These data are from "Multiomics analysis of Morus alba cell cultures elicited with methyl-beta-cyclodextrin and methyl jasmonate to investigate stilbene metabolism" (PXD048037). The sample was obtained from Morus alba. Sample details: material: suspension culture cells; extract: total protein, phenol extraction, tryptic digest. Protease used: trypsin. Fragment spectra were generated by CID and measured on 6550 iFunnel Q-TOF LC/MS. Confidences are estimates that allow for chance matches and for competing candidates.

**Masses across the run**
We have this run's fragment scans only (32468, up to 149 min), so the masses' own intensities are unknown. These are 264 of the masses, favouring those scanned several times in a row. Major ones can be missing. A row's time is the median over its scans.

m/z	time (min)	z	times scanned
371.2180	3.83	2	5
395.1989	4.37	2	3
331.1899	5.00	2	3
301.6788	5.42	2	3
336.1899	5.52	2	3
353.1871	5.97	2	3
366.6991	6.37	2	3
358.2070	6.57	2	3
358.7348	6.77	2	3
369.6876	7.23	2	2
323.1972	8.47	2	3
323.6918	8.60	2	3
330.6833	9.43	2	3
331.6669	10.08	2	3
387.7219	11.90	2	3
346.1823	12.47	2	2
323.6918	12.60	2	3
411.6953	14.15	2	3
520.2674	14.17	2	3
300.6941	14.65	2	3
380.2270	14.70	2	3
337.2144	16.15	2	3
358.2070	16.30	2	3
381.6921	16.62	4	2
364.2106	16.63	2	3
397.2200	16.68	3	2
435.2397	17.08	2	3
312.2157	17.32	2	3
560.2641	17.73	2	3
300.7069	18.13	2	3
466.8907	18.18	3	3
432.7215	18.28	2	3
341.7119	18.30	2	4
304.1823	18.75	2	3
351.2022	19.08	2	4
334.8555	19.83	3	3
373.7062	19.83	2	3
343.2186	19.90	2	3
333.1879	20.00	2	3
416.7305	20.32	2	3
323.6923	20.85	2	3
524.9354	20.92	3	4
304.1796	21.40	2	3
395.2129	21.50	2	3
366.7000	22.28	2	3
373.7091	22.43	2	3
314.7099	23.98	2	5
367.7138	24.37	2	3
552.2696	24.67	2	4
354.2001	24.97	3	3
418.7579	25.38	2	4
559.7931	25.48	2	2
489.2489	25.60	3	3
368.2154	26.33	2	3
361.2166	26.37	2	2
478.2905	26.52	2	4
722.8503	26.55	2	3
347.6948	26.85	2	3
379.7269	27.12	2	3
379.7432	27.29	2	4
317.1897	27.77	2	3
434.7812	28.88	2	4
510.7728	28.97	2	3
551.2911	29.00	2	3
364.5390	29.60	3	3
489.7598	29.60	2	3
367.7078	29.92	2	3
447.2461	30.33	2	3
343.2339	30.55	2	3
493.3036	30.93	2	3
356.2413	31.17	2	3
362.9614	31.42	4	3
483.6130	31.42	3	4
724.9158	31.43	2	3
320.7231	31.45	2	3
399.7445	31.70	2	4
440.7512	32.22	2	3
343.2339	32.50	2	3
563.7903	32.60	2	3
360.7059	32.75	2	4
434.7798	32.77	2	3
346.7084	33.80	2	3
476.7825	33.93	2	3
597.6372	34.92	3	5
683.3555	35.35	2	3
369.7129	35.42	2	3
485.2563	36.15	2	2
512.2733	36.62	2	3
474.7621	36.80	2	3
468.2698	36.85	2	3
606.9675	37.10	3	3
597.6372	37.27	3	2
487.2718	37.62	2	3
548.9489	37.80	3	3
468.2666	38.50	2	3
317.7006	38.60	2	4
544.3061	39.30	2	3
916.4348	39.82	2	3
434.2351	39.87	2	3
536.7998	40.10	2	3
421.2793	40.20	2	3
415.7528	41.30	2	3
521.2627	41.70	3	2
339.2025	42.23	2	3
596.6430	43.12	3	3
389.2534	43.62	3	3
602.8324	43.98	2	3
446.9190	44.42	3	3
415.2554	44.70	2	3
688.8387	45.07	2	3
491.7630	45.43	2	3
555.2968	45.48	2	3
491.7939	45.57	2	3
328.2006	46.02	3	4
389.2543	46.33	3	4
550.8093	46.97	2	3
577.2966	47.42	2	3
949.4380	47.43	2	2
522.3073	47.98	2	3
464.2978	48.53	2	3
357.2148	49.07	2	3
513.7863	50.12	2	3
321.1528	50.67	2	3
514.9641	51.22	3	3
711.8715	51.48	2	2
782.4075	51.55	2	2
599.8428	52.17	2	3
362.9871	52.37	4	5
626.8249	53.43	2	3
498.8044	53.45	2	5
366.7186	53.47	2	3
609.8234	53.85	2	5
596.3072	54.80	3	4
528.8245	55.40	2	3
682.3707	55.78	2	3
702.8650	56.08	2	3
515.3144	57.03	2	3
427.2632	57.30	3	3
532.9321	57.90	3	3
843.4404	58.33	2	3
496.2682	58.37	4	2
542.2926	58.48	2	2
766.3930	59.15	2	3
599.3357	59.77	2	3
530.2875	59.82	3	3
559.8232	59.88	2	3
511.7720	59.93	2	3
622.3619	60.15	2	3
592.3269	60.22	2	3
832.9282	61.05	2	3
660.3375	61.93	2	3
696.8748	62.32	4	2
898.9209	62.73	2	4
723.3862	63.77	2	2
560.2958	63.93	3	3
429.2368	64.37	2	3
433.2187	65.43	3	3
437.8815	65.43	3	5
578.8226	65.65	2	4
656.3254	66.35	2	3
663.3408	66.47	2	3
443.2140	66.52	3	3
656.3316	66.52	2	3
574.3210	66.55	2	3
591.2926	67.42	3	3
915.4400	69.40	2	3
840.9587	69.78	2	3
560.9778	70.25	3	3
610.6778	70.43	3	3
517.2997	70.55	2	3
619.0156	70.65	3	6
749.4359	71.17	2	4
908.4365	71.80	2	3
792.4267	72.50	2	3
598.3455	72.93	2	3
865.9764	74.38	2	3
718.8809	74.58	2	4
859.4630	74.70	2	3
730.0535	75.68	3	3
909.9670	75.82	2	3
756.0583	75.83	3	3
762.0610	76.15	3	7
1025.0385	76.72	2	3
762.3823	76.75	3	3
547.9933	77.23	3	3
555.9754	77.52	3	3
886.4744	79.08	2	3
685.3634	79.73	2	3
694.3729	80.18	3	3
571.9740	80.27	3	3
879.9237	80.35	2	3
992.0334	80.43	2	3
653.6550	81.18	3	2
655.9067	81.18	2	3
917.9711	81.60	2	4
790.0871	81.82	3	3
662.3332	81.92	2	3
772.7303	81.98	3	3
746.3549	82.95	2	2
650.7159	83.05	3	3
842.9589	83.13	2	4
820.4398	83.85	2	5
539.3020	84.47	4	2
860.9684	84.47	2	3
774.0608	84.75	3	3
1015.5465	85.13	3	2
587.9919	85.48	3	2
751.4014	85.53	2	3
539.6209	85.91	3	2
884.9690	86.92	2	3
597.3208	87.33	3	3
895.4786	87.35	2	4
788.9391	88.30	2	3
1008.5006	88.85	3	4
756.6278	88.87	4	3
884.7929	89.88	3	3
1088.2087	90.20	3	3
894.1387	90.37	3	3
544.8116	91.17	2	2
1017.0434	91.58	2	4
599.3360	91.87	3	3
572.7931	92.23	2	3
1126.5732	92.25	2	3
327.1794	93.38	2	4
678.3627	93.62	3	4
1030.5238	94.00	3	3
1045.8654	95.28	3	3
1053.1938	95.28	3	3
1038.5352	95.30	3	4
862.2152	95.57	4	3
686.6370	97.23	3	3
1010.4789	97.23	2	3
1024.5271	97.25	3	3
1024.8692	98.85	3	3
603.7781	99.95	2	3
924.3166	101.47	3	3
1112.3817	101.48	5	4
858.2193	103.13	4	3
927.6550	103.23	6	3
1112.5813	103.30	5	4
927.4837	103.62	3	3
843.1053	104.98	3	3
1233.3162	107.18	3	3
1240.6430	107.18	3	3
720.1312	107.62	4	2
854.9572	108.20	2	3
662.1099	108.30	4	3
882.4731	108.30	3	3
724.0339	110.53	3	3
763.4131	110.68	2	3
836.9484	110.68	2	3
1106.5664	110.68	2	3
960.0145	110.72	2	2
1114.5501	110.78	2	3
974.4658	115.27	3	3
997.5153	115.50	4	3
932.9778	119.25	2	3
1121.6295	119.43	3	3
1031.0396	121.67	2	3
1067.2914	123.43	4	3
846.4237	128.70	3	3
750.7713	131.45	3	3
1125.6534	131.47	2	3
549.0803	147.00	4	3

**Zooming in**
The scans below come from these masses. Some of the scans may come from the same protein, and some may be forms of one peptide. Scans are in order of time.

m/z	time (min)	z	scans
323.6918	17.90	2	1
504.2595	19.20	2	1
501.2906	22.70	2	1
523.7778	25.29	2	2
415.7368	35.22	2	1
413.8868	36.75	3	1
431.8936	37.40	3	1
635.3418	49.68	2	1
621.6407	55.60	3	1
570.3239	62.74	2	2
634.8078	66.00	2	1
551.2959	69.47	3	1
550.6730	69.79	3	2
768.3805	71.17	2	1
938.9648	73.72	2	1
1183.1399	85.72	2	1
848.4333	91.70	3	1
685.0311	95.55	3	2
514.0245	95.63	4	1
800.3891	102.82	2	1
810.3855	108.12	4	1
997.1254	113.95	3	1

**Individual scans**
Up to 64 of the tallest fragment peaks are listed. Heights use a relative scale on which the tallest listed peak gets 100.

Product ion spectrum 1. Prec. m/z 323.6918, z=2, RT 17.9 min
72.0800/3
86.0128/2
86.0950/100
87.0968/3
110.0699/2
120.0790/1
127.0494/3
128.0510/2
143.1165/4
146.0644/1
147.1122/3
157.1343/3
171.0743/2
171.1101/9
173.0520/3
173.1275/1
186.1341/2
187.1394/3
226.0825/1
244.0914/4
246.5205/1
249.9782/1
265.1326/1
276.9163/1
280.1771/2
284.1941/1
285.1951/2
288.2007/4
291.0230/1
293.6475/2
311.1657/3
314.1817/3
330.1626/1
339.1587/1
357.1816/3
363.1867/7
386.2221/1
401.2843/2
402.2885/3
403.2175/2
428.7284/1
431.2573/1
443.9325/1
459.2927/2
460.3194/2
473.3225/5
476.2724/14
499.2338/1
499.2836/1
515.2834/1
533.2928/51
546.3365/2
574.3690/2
What each peak is: nothing assigned
Call: none found

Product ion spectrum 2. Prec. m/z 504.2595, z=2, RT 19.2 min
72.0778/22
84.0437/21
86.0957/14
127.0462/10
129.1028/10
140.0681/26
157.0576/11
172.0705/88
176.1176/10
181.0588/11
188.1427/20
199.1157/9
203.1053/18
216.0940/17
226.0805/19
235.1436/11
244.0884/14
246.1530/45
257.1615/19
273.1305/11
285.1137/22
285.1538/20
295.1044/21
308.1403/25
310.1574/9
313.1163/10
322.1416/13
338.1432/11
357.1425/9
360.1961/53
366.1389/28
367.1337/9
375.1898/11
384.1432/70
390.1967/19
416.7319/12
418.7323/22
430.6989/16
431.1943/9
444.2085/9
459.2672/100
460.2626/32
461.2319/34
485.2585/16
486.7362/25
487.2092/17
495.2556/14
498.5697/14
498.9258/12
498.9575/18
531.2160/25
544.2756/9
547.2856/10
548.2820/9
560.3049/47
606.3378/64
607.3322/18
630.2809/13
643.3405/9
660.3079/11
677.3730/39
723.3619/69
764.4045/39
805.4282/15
What each peak is: 390.20 = y3 | 461.23 = y4 | 560.30 = y5 | 723.36 = y6 | 418.73 = y7²⁺ | 172.07 = b2 | 285.15 = b3 | 547.29 = b5 | 129.10 = y1-H2O | 444.21 = y4-NH3 | 431.19 = b4-NH3 | 257.16 = a3 | 495.26 = prec-H2O²⁺ | 84.04 = imm. Q-NH3 | 86.10 = imm. L/I
Call: GNIYVADQK
How sure: very strong, 99%
Source protein: NHL repeat-containing protein 2 (L484_027807, W9RD48, Morus notabilis)
Apparently also in the isolation window: ENSAFVNAR, 2+, precursor 504.25. Ions: 246.15 = y2 | 360.20 = y3 | 459.27 = y4 | 677.37 = y6 | 764.40 = y7

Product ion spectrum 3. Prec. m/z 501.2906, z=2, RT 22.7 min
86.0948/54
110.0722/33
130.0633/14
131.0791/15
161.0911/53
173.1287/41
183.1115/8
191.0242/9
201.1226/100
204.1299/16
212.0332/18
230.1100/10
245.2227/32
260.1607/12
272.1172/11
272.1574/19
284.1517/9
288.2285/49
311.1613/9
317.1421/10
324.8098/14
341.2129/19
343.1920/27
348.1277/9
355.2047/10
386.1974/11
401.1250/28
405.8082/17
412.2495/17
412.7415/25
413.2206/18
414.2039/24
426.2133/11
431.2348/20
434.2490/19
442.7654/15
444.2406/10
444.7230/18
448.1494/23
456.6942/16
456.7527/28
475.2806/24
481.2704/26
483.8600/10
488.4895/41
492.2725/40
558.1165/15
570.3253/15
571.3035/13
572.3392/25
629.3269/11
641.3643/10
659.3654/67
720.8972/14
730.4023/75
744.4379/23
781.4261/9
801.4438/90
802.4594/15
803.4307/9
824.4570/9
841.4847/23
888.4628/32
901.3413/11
What each peak is: 161.09 = y2 | 260.16 = y3 | 444.24 = y5 | 572.34 = y6 | 659.37 = y7 | 730.40 = y8 | 801.44 = y9 | 888.46 = y10 | 201.12 = b2 | 272.16 = b3 | 343.19 = b4 | 841.48 = b9 | 456.75 = b10²⁺ | 641.36 = y7-H2O | 183.11 = b2-H2O | 824.46 = b9-NH3 | 173.13 = a2 | 492.27 = prec-H2O²⁺ | 230.11 = internal SAA | 317.14 = internal SAAS | 412.25 = internal KPSV | 86.09 = imm. L/I
Call: LSAASKPSVAA
How sure: strong, 90%
Source protein: non-specific serine/threonine protein kinase (L484_012739, W9RID5, Morus notabilis)

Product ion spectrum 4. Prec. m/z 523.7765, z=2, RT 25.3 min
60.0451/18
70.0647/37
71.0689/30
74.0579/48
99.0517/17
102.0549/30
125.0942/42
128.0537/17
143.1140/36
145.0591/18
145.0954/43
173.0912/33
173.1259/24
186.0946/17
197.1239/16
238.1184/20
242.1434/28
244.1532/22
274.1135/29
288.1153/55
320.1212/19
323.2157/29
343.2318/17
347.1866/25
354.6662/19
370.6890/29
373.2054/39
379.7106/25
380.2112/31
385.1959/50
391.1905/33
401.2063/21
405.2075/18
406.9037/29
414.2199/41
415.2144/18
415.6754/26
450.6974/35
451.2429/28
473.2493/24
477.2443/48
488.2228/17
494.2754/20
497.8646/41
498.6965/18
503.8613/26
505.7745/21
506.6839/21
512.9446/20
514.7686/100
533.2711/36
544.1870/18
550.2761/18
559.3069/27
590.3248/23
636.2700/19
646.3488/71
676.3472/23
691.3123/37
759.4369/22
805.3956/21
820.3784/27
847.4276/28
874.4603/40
What each peak is: 405.21 = y3 | 533.27 = y4 | 646.35 = y5 | 759.44 = y6 | 874.46 = y7 | 473.25 = y8²⁺ | 173.09 = b2 | 288.12 = b3 | 401.21 = b4 | 145.10 = a2 | 373.21 = a4 | 514.77 = prec-H2O²⁺ | 102.05 = imm. E
Call: TADIIQETR
How sure: very strong, 99%
Source protein: Uncharacterized protein (L484_022779, W9SCF8, Morus notabilis)

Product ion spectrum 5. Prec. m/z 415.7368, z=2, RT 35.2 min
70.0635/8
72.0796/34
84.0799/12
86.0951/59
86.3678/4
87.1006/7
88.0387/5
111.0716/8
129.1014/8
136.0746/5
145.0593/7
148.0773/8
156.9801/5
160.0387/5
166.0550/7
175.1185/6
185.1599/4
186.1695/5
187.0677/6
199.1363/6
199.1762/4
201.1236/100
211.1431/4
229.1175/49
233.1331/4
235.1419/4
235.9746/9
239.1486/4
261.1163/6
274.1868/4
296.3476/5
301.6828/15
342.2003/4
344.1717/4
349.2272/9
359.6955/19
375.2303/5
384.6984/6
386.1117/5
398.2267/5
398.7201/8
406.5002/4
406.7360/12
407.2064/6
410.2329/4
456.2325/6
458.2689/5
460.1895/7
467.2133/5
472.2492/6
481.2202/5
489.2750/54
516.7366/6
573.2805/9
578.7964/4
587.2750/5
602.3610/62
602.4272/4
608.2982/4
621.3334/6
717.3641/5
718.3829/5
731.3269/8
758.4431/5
What each peak is: 175.12 = y1 | 274.19 = y2 | 375.23 = y3 | 489.28 = y4 | 602.36 = y5 | 301.68 = y5²⁺ | 229.12 = b2 | 342.20 = b3 | 472.25 = y4-NH3 | 88.04 = a1 | 201.12 = a2 | 406.74 = prec-H2O²⁺ | 72.08 = imm. V | 86.10 = imm. L/I
Call: DLINTVR
How sure: strong, 85%
Other possibilities: anything else [very weak, 15%]
Source protein: diaminopimelate decarboxylase (L484_008751, W9RRC0, Morus notabilis)

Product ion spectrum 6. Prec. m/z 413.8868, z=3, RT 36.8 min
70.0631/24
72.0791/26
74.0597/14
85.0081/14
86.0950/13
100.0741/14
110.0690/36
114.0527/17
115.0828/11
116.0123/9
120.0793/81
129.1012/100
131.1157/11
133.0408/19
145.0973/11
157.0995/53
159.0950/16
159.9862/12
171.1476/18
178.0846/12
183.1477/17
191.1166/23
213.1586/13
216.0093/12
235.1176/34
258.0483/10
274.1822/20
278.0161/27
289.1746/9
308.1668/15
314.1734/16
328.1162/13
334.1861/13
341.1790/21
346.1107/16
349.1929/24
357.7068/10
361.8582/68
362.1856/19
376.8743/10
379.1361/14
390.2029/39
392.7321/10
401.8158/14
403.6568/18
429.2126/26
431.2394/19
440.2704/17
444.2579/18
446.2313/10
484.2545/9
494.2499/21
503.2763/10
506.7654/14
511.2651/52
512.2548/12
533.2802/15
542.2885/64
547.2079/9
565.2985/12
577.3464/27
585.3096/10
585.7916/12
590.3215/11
What each peak is: 74.06 = y1²⁺ | 577.35 = y5 | 289.17 = y5²⁺ | 511.27 = y9²⁺ | 341.18 = y9³⁺ | 390.20 = y10³⁺ | 379.14 = b3 | 129.10 = y1-H2O | 191.12 = a2 | 334.19 = internal VPH | 431.24 = internal PHVP | 70.06 = imm. P | 72.08 = imm. V | 110.07 = imm. H | 120.08 = imm. F | 133.04 = imm. C(cam)
Call: AFC[+57.0215]NAVPHVPK
How sure: moderate, 65%
Other possibilities: anything else [very weak, 35%]
Source protein: Uncharacterized protein (L484_018664, W9RZ32, Morus notabilis), if the peptide is right

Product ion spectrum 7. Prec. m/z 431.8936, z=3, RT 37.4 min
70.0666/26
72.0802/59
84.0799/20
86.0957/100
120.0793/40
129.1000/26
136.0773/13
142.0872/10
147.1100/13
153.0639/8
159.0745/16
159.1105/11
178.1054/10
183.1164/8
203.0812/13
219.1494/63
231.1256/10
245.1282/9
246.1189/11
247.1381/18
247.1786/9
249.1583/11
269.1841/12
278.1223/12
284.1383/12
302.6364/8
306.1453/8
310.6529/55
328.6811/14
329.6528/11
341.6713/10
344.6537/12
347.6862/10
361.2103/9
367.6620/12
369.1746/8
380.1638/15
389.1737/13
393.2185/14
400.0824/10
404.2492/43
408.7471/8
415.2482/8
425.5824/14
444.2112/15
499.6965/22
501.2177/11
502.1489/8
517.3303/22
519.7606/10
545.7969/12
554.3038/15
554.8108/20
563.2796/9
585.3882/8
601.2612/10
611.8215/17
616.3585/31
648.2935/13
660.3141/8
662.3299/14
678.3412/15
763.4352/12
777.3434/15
What each peak is: 147.11 = y1 | 159.11 = y3²⁺ | 404.25 = y4 | 517.33 = y5 | 554.30 = y10²⁺ | 611.82 = y11²⁺ | 444.21 = b4 | 648.29 = b6 | 777.34 = b7 | 389.17 = b7²⁺ | 545.80 = y10-NH3²⁺ | 380.16 = b7-H2O²⁺ | 159.07 = a2 | 72.08 = imm. V | 84.08 = imm. K-NH3 | 86.10 = imm. L/I | 120.08 = imm. F
Call: ADKEGFEISVAK
How sure: very strong, 99%
Source protein: dihydrolipoyl dehydrogenase (L484_007729, W9QVW5, Morus notabilis)

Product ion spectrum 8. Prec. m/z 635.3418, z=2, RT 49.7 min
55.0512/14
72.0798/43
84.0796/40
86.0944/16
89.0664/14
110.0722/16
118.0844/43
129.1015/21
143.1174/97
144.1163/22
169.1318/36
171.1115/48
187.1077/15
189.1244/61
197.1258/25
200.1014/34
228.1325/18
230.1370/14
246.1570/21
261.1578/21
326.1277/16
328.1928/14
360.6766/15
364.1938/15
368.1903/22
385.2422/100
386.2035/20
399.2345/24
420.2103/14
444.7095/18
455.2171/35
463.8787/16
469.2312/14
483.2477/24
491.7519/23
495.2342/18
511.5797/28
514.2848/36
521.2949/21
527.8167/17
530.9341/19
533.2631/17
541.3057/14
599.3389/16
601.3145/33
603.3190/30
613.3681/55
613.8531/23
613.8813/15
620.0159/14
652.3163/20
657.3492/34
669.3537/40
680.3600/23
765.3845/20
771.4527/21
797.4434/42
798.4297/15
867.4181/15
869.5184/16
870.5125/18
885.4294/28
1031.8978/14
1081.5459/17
What each peak is: 118.08 = y1 | 189.12 = y2 | 385.24 = y4 | 514.28 = y5 | 601.31 = y6 | 797.44 = y8 | 200.10 = b2 | 386.20 = b4 | 669.35 = b7 | 885.43 = b9 | 1081.55 = b11 | 171.11 = y2-H2O | 368.19 = b4-H2O | 455.22 = b5-H2O | 867.42 = b9-H2O | 72.08 = imm. V
Call: AQVSSPVSEPVAV
How sure: very strong, 99%
Source protein: dihydrolipoyl dehydrogenase (L484_007729, W9QVW5, Morus notabilis)

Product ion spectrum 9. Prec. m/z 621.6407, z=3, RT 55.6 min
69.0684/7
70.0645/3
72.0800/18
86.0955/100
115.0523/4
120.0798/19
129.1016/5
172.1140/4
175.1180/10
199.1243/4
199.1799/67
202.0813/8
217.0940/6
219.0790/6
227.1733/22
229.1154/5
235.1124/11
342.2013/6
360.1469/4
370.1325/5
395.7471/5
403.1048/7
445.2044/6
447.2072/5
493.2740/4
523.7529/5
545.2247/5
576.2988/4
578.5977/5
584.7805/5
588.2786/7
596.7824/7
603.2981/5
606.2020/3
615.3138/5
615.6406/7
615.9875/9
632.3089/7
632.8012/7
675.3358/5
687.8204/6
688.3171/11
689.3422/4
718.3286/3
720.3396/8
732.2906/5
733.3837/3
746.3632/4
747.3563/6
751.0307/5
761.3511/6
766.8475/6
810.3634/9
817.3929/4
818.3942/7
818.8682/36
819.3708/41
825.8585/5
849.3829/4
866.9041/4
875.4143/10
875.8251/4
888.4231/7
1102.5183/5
What each peak is: nothing assigned
Call: no reliable match

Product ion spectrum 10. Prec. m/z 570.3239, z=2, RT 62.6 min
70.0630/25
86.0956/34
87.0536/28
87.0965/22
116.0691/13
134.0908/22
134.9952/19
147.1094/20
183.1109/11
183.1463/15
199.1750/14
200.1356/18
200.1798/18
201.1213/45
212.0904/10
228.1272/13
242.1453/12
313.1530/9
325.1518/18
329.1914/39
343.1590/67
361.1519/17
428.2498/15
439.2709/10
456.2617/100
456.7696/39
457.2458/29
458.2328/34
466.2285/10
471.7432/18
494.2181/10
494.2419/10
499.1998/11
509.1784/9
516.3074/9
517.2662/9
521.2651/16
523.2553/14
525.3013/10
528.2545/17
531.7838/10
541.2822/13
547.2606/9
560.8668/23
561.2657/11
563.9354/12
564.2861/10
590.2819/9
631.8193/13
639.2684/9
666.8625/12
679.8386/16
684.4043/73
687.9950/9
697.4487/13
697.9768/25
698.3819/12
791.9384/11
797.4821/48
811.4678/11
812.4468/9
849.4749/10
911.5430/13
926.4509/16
What each peak is: 329.19 = y3 | 458.23 = y4 | 684.40 = y6 | 797.48 = y7 | 911.54 = y8 | 456.26 = y8²⁺ | 343.16 = b3 | 811.47 = b7 | 325.15 = b3-H2O | 201.12 = a2 | 70.06 = imm. P | 86.10 = imm. L/I | 87.05 = imm. N
Call: DLNLIIEPGR
How sure: strong, 95%
Source protein: diaminopimelate decarboxylase (L484_008751, W9RRC0, Morus notabilis)

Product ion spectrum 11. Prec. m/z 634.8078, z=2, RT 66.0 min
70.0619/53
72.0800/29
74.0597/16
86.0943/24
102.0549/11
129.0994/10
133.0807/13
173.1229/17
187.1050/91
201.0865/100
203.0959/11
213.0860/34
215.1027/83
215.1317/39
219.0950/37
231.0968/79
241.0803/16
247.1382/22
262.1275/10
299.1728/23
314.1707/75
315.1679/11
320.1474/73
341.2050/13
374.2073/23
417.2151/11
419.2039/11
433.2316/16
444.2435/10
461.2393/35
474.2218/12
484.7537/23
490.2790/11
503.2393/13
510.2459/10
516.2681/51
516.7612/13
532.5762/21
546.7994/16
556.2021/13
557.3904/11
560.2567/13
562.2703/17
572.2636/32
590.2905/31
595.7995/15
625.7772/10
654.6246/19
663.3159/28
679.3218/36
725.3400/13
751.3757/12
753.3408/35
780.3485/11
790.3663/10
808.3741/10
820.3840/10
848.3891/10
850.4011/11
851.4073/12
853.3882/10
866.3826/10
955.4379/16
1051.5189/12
What each peak is: 219.10 = y2 | 320.15 = y3 | 516.27 = y5 | 679.32 = y6 | 808.37 = y7 | 955.44 = y8 | 215.10 = b2 | 314.17 = b3 | 461.24 = b4 | 590.29 = b5 | 753.34 = b6 | 850.40 = b7 | 201.09 = y2-H2O | 790.37 = y7-H2O | 572.26 = b5-H2O | 187.11 = a2 | 213.09 = internal TE-H2O | 231.10 = internal TE | 72.08 = imm. V | 74.06 = imm. T | 102.05 = imm. E | 851.41 = b7+i
Call: DVVFEYPVTEA
How sure: very strong, 99%
Source protein: 40S ribosomal protein S7 (L484_019950, W9R7J6, Morus notabilis)

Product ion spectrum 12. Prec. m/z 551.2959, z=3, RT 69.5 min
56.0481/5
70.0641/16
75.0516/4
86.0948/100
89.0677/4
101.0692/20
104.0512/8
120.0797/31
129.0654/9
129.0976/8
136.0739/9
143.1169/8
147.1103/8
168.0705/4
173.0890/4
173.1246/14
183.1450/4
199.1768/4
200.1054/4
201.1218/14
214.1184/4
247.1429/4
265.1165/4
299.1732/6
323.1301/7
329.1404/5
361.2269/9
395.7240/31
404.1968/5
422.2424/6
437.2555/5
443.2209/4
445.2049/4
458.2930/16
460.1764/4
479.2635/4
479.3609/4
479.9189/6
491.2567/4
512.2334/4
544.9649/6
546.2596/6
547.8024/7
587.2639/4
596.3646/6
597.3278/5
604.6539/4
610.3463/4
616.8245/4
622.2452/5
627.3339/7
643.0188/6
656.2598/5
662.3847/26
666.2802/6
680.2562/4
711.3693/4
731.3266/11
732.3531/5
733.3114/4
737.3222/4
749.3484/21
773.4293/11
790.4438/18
What each peak is: 147.11 = y1 | 458.29 = y4 | 662.38 = y6 | 790.44 = y7 | 395.72 = y7²⁺ | 201.12 = b2 | 749.35 = b7 | 773.43 = y7-NH3 | 512.23 = b5-NH3 | 731.33 = b7-H2O | 173.12 = a2 | 70.06 = imm. P | 86.09 = imm. L/I | 101.07 = imm. Q | 120.08 = imm. F | 136.07 = imm. Y
Call: SLAQEYGIQGFPTIK
How sure: strong, 90%
Source protein: protein disulfide-isomerase (L484_009835, W9SCL0, Morus notabilis)

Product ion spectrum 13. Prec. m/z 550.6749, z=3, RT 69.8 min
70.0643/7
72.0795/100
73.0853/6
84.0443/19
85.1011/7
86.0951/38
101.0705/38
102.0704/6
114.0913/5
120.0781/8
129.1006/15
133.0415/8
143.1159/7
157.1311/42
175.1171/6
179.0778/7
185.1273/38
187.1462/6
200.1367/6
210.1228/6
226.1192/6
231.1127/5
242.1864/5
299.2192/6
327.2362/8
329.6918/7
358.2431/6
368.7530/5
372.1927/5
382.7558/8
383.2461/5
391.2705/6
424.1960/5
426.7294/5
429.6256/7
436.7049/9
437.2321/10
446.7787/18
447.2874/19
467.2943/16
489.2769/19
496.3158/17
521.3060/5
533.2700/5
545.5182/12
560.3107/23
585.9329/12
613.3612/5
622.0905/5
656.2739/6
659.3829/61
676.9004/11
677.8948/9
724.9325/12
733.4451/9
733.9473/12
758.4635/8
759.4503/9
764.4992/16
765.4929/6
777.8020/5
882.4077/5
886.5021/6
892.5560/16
What each peak is: 175.12 = y1 | 489.28 = y4 | 560.31 = y5 | 659.38 = y6 | 758.46 = y7 | 886.50 = y8 | 676.90 = y12²⁺ | 733.45 = y13²⁺ | 185.13 = b2 | 764.50 = b7 | 382.76 = b7²⁺ | 892.56 = b8 | 446.78 = b8²⁺ | 496.32 = b9²⁺ | 724.93 = y13-NH3²⁺ | 157.13 = a2 | 242.19 = internal IK | 467.29 = internal KPLQ | 70.06 = imm. P | 72.08 = imm. V | 84.04 = imm. Q-NH3 | 86.10 = imm. L/I | 101.07 = imm. Q | 733.95 = y13²⁺+i
Call: ALIKPLQQVVANSLR
How sure: very strong, 99%
Source protein: ACT domain-containing protein ACR (L484_001356, W9SNX2, Morus notabilis)

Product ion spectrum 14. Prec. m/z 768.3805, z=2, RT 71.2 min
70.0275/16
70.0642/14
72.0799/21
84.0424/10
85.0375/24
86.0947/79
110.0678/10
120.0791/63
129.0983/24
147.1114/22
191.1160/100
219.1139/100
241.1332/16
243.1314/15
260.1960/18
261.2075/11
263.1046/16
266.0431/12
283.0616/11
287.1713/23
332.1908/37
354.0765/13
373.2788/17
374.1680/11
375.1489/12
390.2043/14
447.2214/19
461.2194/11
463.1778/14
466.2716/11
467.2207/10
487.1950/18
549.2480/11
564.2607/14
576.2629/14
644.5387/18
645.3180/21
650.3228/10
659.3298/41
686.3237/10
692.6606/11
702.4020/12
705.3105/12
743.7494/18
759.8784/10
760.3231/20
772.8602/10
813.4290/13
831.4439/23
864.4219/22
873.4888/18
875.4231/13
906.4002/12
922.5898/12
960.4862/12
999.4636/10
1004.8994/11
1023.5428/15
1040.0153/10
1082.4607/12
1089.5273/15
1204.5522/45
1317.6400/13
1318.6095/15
What each peak is: 147.11 = y1 | 260.20 = y2 | 373.28 = y3 | 702.40 = y6 | 831.44 = y7 | 960.49 = y8 | 1089.53 = y9 | 1204.55 = y10 | 1317.64 = y11 | 659.33 = y11²⁺ | 219.11 = b2 | 332.19 = b3 | 447.22 = b4 | 576.26 = b5 | 705.31 = b6 | 813.43 = y7-H2O | 650.32 = y11-H2O²⁺ | 191.12 = a2 | 243.13 = internal EL | 86.09 = imm. L/I | 120.08 = imm. F
Call: AFIDEEEAEELLK
How sure: very strong, 99%
Source protein: RAN GTPase-activating protein 1 (L484_025069, W9QKM4, Morus notabilis)

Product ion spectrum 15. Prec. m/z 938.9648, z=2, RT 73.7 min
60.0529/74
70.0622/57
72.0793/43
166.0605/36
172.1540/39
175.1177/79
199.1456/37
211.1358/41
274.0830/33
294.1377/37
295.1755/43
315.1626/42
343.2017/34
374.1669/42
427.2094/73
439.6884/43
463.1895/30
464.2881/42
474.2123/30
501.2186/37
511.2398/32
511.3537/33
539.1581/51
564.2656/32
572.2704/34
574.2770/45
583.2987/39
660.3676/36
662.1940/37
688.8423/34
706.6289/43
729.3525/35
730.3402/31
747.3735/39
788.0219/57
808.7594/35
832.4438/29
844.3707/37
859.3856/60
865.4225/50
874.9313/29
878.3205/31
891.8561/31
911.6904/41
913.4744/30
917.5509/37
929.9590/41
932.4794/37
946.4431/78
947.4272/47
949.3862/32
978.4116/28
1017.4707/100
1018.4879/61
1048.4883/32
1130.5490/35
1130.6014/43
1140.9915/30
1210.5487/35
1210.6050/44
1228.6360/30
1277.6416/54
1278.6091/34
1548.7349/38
What each peak is: 175.12 = y1 | 427.21 = y3 | 574.28 = y4 | 946.44 = y8 | 1017.47 = y9 | 1130.55 = y10 | 1277.64 = y11 | 688.84 = y12²⁺ | 1548.73 = y14 | 874.93 = y16²⁺ | 747.37 = b8 | 729.35 = b8-H2O | 913.47 = b10-H2O | 929.96 = prec-H2O²⁺ | 72.08 = imm. V
Call: GASIGDVFIASDVAFHDR
How sure: very strong, 99%
Source protein: 5'-methylthioadenosine/S-adenosylhomocysteine nucleosidase 2 (L484_003229, W9R224, Morus notabilis)

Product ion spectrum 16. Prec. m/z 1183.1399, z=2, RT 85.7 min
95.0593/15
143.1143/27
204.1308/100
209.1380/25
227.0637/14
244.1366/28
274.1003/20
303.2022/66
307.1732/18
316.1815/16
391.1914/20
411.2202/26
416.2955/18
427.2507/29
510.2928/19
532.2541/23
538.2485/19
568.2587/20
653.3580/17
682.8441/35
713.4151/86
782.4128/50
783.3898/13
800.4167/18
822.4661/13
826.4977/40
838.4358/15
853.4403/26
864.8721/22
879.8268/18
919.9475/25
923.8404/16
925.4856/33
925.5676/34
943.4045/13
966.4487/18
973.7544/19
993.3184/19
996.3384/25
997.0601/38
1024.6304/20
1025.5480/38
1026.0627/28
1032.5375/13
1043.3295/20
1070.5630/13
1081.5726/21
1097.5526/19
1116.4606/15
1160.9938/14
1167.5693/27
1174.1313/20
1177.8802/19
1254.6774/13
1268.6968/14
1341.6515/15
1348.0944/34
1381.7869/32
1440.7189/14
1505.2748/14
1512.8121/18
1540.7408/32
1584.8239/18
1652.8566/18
What each peak is: 204.13 = y2 | 303.20 = y3 | 713.42 = y7 | 826.50 = y8 | 925.57 = y9 | 1024.63 = y10 | 1268.70 = y12 | 1381.79 = y13 | 1512.81 = y14 | 925.49 = y17²⁺ | 1025.55 = y19²⁺ | 316.18 = b3 | 653.36 = b6 | 782.41 = b7 | 853.44 = b8 | 1097.55 = b10 | 1341.65 = b12 | 1440.72 = b13 | 1652.86 = b15 | 1081.57 = b20²⁺ | 1174.13 = prec-H2O²⁺ | 411.22 = internal LPAE | 427.25 = internal DVVL | 510.29 = internal PAEIV
Call: TLTTVHEAMLEDVVLPAEIVGK
How sure: very strong, 99%
Source protein: 40S ribosomal protein S7 (L484_019950, W9R7J6, Morus notabilis)

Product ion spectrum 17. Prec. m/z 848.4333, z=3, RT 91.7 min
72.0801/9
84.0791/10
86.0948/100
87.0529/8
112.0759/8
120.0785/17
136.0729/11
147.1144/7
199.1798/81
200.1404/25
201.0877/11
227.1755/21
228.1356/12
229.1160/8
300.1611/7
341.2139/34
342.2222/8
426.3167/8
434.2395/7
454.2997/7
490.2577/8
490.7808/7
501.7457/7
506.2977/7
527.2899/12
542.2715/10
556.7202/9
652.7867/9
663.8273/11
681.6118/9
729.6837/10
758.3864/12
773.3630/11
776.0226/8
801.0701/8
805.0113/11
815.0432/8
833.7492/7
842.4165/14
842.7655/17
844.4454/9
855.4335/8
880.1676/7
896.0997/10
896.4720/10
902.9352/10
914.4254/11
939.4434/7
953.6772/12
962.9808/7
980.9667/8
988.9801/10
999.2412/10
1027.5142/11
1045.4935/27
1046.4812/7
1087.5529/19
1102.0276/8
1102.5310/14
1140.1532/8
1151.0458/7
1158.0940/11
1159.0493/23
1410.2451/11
What each peak is: 147.11 = y1 | 1027.51 = y8 | 663.83 = y11²⁺ | 902.94 = y15²⁺ | 1045.49 = y18²⁺ | 1102.03 = y19²⁺ | 1159.05 = y20²⁺ | 227.18 = b2 | 341.21 = b3 | 454.30 = b4 | 199.18 = a2 | 842.42 = prec-H2O³⁺ | 842.77 = prec-NH3³⁺ | 200.14 = internal LN-CO | 228.14 = internal LN | 229.12 = internal ID | 72.08 = imm. V | 86.09 = imm. L/I | 120.08 = imm. F | 136.07 = imm. Y | 1102.53 = y19²⁺+i
Call: LLNINGNYISDEGIDEVKDFFK
How sure: strong, 90%
Source protein: RAN GTPase-activating protein 1 (L484_025069, W9QKM4, Morus notabilis)

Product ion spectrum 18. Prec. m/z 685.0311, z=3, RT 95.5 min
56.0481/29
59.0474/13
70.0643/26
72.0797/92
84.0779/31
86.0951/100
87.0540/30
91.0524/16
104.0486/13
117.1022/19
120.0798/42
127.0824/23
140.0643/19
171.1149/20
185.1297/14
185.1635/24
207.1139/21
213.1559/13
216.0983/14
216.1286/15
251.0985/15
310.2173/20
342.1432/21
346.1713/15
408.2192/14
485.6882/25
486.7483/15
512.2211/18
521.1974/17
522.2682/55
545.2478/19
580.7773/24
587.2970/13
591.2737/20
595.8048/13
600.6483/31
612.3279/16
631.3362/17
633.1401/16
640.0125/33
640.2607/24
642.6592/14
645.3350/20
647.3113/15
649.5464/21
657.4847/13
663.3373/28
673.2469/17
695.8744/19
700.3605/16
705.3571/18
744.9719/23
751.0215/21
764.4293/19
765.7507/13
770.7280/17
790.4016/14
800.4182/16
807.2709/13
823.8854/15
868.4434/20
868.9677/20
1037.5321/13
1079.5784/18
What each peak is: 764.43 = y6 | 1079.58 = y9 | 695.87 = y12²⁺ | 868.44 = y15²⁺ | 612.33 = y16³⁺ | 663.34 = b6 | 595.80 = b11²⁺ | 645.34 = b12²⁺ | 522.27 = b10-H2O²⁺ | 70.06 = imm. P | 72.08 = imm. V | 86.10 = imm. L/I | 120.08 = imm. F
Call: FAVHAHPTLSEVLDELFK
How sure: strong, 90%
Source protein: dihydrolipoyl dehydrogenase (L484_007729, W9QVW5, Morus notabilis)

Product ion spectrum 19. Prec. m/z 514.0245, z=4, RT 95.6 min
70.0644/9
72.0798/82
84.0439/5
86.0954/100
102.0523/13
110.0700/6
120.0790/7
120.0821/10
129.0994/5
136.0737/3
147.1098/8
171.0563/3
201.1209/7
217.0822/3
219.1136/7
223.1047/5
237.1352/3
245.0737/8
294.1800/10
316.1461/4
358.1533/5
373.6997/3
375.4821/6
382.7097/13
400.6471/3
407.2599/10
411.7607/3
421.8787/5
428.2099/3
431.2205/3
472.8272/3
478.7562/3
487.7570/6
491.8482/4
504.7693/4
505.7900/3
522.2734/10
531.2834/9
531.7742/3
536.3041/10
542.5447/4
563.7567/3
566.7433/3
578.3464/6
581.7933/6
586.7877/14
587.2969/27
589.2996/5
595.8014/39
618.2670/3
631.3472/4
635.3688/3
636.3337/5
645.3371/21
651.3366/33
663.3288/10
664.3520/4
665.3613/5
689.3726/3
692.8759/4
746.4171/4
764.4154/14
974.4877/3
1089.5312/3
The same neutral mass as scan 18, in a different charge state and at about the same time. The peaks in common include scan 18's b6, b11²⁺, b12²⁺ and y6.
What each peak is: 294.18 = y2 | 407.26 = y3 | 536.30 = y4 | 651.34 = y5 | 764.42 = y6 | 382.71 = y6²⁺ | 219.11 = b2 | 663.33 = b6 | 431.22 = b8²⁺ | 487.76 = b9²⁺ | 531.28 = b10²⁺ | 595.80 = b11²⁺ | 645.34 = b12²⁺ | 587.30 = b16³⁺ | 636.33 = b17³⁺ | 746.42 = y6-H2O | 531.77 = y9-NH3²⁺ | 478.76 = b9-H2O²⁺ | 522.27 = b10-H2O²⁺ | 586.79 = b11-H2O²⁺ | 692.88 = b13-H2O²⁺ | 201.12 = internal LS | 217.08 = internal SE | 237.14 = internal VH | 245.07 = internal DE | 70.06 = imm. P | 72.08 = imm. V | 84.04 = imm. E-H2O | 86.10 = imm. L/I | 110.07 = imm. H | 120.08 = imm. F
Call: FAVHAHPTLSEVLDELFK
How sure: very strong, 99%
Source protein: dihydrolipoyl dehydrogenase (L484_007729, W9QVW5, Morus notabilis)

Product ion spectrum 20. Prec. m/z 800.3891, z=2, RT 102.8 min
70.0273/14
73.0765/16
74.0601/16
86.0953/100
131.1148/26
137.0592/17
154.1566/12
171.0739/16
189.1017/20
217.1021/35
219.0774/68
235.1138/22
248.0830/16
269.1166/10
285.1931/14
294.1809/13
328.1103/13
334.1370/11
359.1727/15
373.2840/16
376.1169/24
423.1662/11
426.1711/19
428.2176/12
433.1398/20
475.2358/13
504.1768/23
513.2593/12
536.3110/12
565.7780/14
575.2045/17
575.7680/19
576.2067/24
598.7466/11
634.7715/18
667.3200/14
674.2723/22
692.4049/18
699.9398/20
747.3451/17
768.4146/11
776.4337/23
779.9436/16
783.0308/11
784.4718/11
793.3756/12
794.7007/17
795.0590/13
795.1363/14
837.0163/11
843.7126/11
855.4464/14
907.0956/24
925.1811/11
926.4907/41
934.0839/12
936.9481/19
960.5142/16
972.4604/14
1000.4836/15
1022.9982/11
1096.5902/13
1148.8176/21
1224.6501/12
What each peak is: 294.18 = y2 | 692.40 = y6 | 855.45 = y7 | 926.49 = y8 | 1096.59 = y10 | 1224.65 = y12 | 376.12 = b3 | 433.14 = b4 | 504.18 = b5 | 575.20 = b6 | 674.27 = b7 | 219.08 = a2 | 86.10 = imm. L/I
Call: DMEGAAVAYVADLFK
How sure: very strong, 99%
Source protein: 5'-methylthioadenosine/S-adenosylhomocysteine nucleosidase 2 (L484_003229, W9R224, Morus notabilis)

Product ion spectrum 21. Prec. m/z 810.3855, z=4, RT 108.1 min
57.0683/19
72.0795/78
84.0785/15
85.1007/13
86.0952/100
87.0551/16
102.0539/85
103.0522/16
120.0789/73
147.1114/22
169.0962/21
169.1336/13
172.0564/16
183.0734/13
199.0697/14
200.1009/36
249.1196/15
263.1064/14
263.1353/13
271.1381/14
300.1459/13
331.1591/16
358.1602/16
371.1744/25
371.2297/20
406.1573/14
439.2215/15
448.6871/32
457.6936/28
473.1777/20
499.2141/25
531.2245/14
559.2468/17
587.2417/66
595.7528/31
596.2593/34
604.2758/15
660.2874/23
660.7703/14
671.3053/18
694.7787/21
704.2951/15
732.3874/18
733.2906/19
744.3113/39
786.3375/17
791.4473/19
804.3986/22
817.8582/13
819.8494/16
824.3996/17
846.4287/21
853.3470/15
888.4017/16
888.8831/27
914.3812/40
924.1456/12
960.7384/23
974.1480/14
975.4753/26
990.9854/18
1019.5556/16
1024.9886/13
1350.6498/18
What each peak is: 147.11 = y1 | 732.39 = y6 | 846.43 = y7 | 975.48 = y8 | 1350.65 = y11 | 587.24 = b5 | 914.38 = b8 | 457.69 = b8²⁺ | 531.22 = b9²⁺ | 595.75 = b10²⁺ | 371.23 = y3-H2O | 448.69 = b8-H2O²⁺ | 694.78 = b12-H2O²⁺ | 744.31 = b13-H2O²⁺ | 200.10 = internal AQ | 271.14 = internal AQA | 358.16 = internal DLE | 72.08 = imm. V | 86.10 = imm. L/I | 87.06 = imm. N | 102.05 = imm. E | 120.08 = imm. F | 596.26 = b10²⁺+i
Call: [+27.9949]-DKDAEPTEFEESVAQAIFDLENTNQELK
How sure: very weak, 35%
Other possibilities: anything else [moderate, 65%]
Source protein: 40S ribosomal protein S7 (L484_019950, W9R7J6, Morus notabilis), if the peptide is right

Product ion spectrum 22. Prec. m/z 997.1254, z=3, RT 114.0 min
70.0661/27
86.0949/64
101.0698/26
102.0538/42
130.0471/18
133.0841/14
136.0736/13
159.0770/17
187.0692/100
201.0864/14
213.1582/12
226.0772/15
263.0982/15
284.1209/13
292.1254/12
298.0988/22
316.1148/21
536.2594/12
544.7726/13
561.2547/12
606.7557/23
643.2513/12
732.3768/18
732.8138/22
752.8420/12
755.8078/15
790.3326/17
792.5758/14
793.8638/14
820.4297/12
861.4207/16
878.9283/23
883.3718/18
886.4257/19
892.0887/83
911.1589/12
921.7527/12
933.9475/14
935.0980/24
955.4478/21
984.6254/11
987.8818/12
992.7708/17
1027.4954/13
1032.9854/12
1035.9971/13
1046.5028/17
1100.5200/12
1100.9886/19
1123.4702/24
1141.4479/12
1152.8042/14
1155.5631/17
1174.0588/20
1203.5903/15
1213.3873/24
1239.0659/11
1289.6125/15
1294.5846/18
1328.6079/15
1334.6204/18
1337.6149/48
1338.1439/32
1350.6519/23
What each peak is: 732.38 = y6 | 544.77 = y9²⁺ | 1203.59 = y10 | 1350.65 = y11 | 1036.00 = y18²⁺ | 1100.52 = y19²⁺ | 1174.06 = y20²⁺ | 1337.61 = y23²⁺ | 892.09 = y23³⁺ | 935.10 = y24³⁺ | 187.07 = b2 | 316.11 = b3 | 643.25 = b6 | 790.33 = b7 | 536.26 = y9-NH3²⁺ | 1027.50 = y18-NH3²⁺ | 1328.61 = y23-H2O²⁺ | 298.10 = b3-H2O | 159.08 = a2 | 70.07 = imm. P | 86.09 = imm. L/I | 101.07 = imm. Q | 102.05 = imm. E
Call: DAEPTEFEESVAQAIFDLENTNQELK and a sodium ion in place of a proton (+21.982 Da), position not fixed by the fragments
How sure: weak, 40%
Other possibilities: anything else [weak, 60%]
Source protein: 40S ribosomal protein S7 (L484_019950, W9R7J6, Morus notabilis), if the peptide is right

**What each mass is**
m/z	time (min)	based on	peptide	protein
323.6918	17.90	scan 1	no label	-
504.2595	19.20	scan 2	GNIYVADQK	NHL repeat-containing protein 2 (W9RD48)
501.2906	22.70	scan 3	LSAASKPSVAA	non-specific serine/threonine protein kinase (W9RID5)
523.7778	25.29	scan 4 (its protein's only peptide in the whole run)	TADIIQETR	Uncharacterized protein (W9SCF8) (rests on one peptide)
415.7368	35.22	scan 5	DLINTVR	diaminopimelate decarboxylase (W9RRC0)
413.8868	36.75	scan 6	AFC[+57.0215]NAVPHVPK (uncertain)	Uncharacterized protein (W9RZ32), if the peptide is right
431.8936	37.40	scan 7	ADKEGFEISVAK	dihydrolipoyl dehydrogenase (W9QVW5)
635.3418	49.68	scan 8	AQVSSPVSEPVAV	dihydrolipoyl dehydrogenase (W9QVW5)
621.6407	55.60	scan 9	no label	-
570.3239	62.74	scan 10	DLNLIIEPGR	diaminopimelate decarboxylase (W9RRC0)
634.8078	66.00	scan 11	DVVFEYPVTEA	40S ribosomal protein S7 (W9R7J6)
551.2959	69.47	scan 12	SLAQEYGIQGFPTIK	protein disulfide-isomerase (W9SCL0)
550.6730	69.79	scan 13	ALIKPLQQVVANSLR	ACT domain-containing protein ACR (W9SNX2)
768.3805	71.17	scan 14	AFIDEEEAEELLK	RAN GTPase-activating protein 1 (W9QKM4)
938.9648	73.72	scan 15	GASIGDVFIASDVAFHDR	5'-methylthioadenosine/S-adenosylhomocysteine nucleosidase 2 (W9R224)
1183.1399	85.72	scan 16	TLTTVHEAMLEDVVLPAEIVGK	40S ribosomal protein S7 (W9R7J6)
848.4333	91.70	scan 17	LLNINGNYISDEGIDEVKDFFK	RAN GTPase-activating protein 1 (W9QKM4)
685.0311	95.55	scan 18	FAVHAHPTLSEVLDELFK	dihydrolipoyl dehydrogenase (W9QVW5)
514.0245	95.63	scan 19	FAVHAHPTLSEVLDELFK	dihydrolipoyl dehydrogenase (W9QVW5)
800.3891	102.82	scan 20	DMEGAAVAYVADLFK	5'-methylthioadenosine/S-adenosylhomocysteine nucleosidase 2 (W9R224)
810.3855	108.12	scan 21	[+27.9949]-DKDAEPTEFEESVAQAIFDLENTNQELK (only a guess)	40S ribosomal protein S7 (W9R7J6), if the peptide is right
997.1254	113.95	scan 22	DAEPTEFEESVAQAIFDLENTNQELK with a sodium ion in place of a proton (+21.982 Da) (unlocalised) (only a guess)	40S ribosomal protein S7 (W9R7J6), if the peptide is right

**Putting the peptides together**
- Scans 5 and 10: 2 peptides of diaminopimelate decarboxylase (L484_008751, W9RRC0, Morus notabilis). These scans cover residues 320-326 and 333-342 of its 530 residues.
- Scans 7, 8, 18 and 19: 3 peptides of dihydrolipoyl dehydrogenase (L484_007729, W9QVW5, Morus notabilis). These scans cover residues 458-469, 531-548 and 554-566 of its 566 residues.
- Scans 11 and 16: 2 peptides of 40S ribosomal protein S7 (L484_019950, W9R7J6, Morus notabilis). These scans cover residues 118-139 and 181-191 of its 191 residues. Scans 21 and 22 may belong here too.
- Scans 14 and 17: 2 peptides of RAN GTPase-activating protein 1 (L484_025069, W9QKM4, Morus notabilis). These scans cover residues 607-619 and 946-967 of its 1011 residues.
- Scans 15 and 20: 2 peptides of 5'-methylthioadenosine/S-adenosylhomocysteine nucleosidase 2 (L484_003229, W9R224, Morus notabilis). These scans cover residues 123-140 and 199-213 of its 266 residues.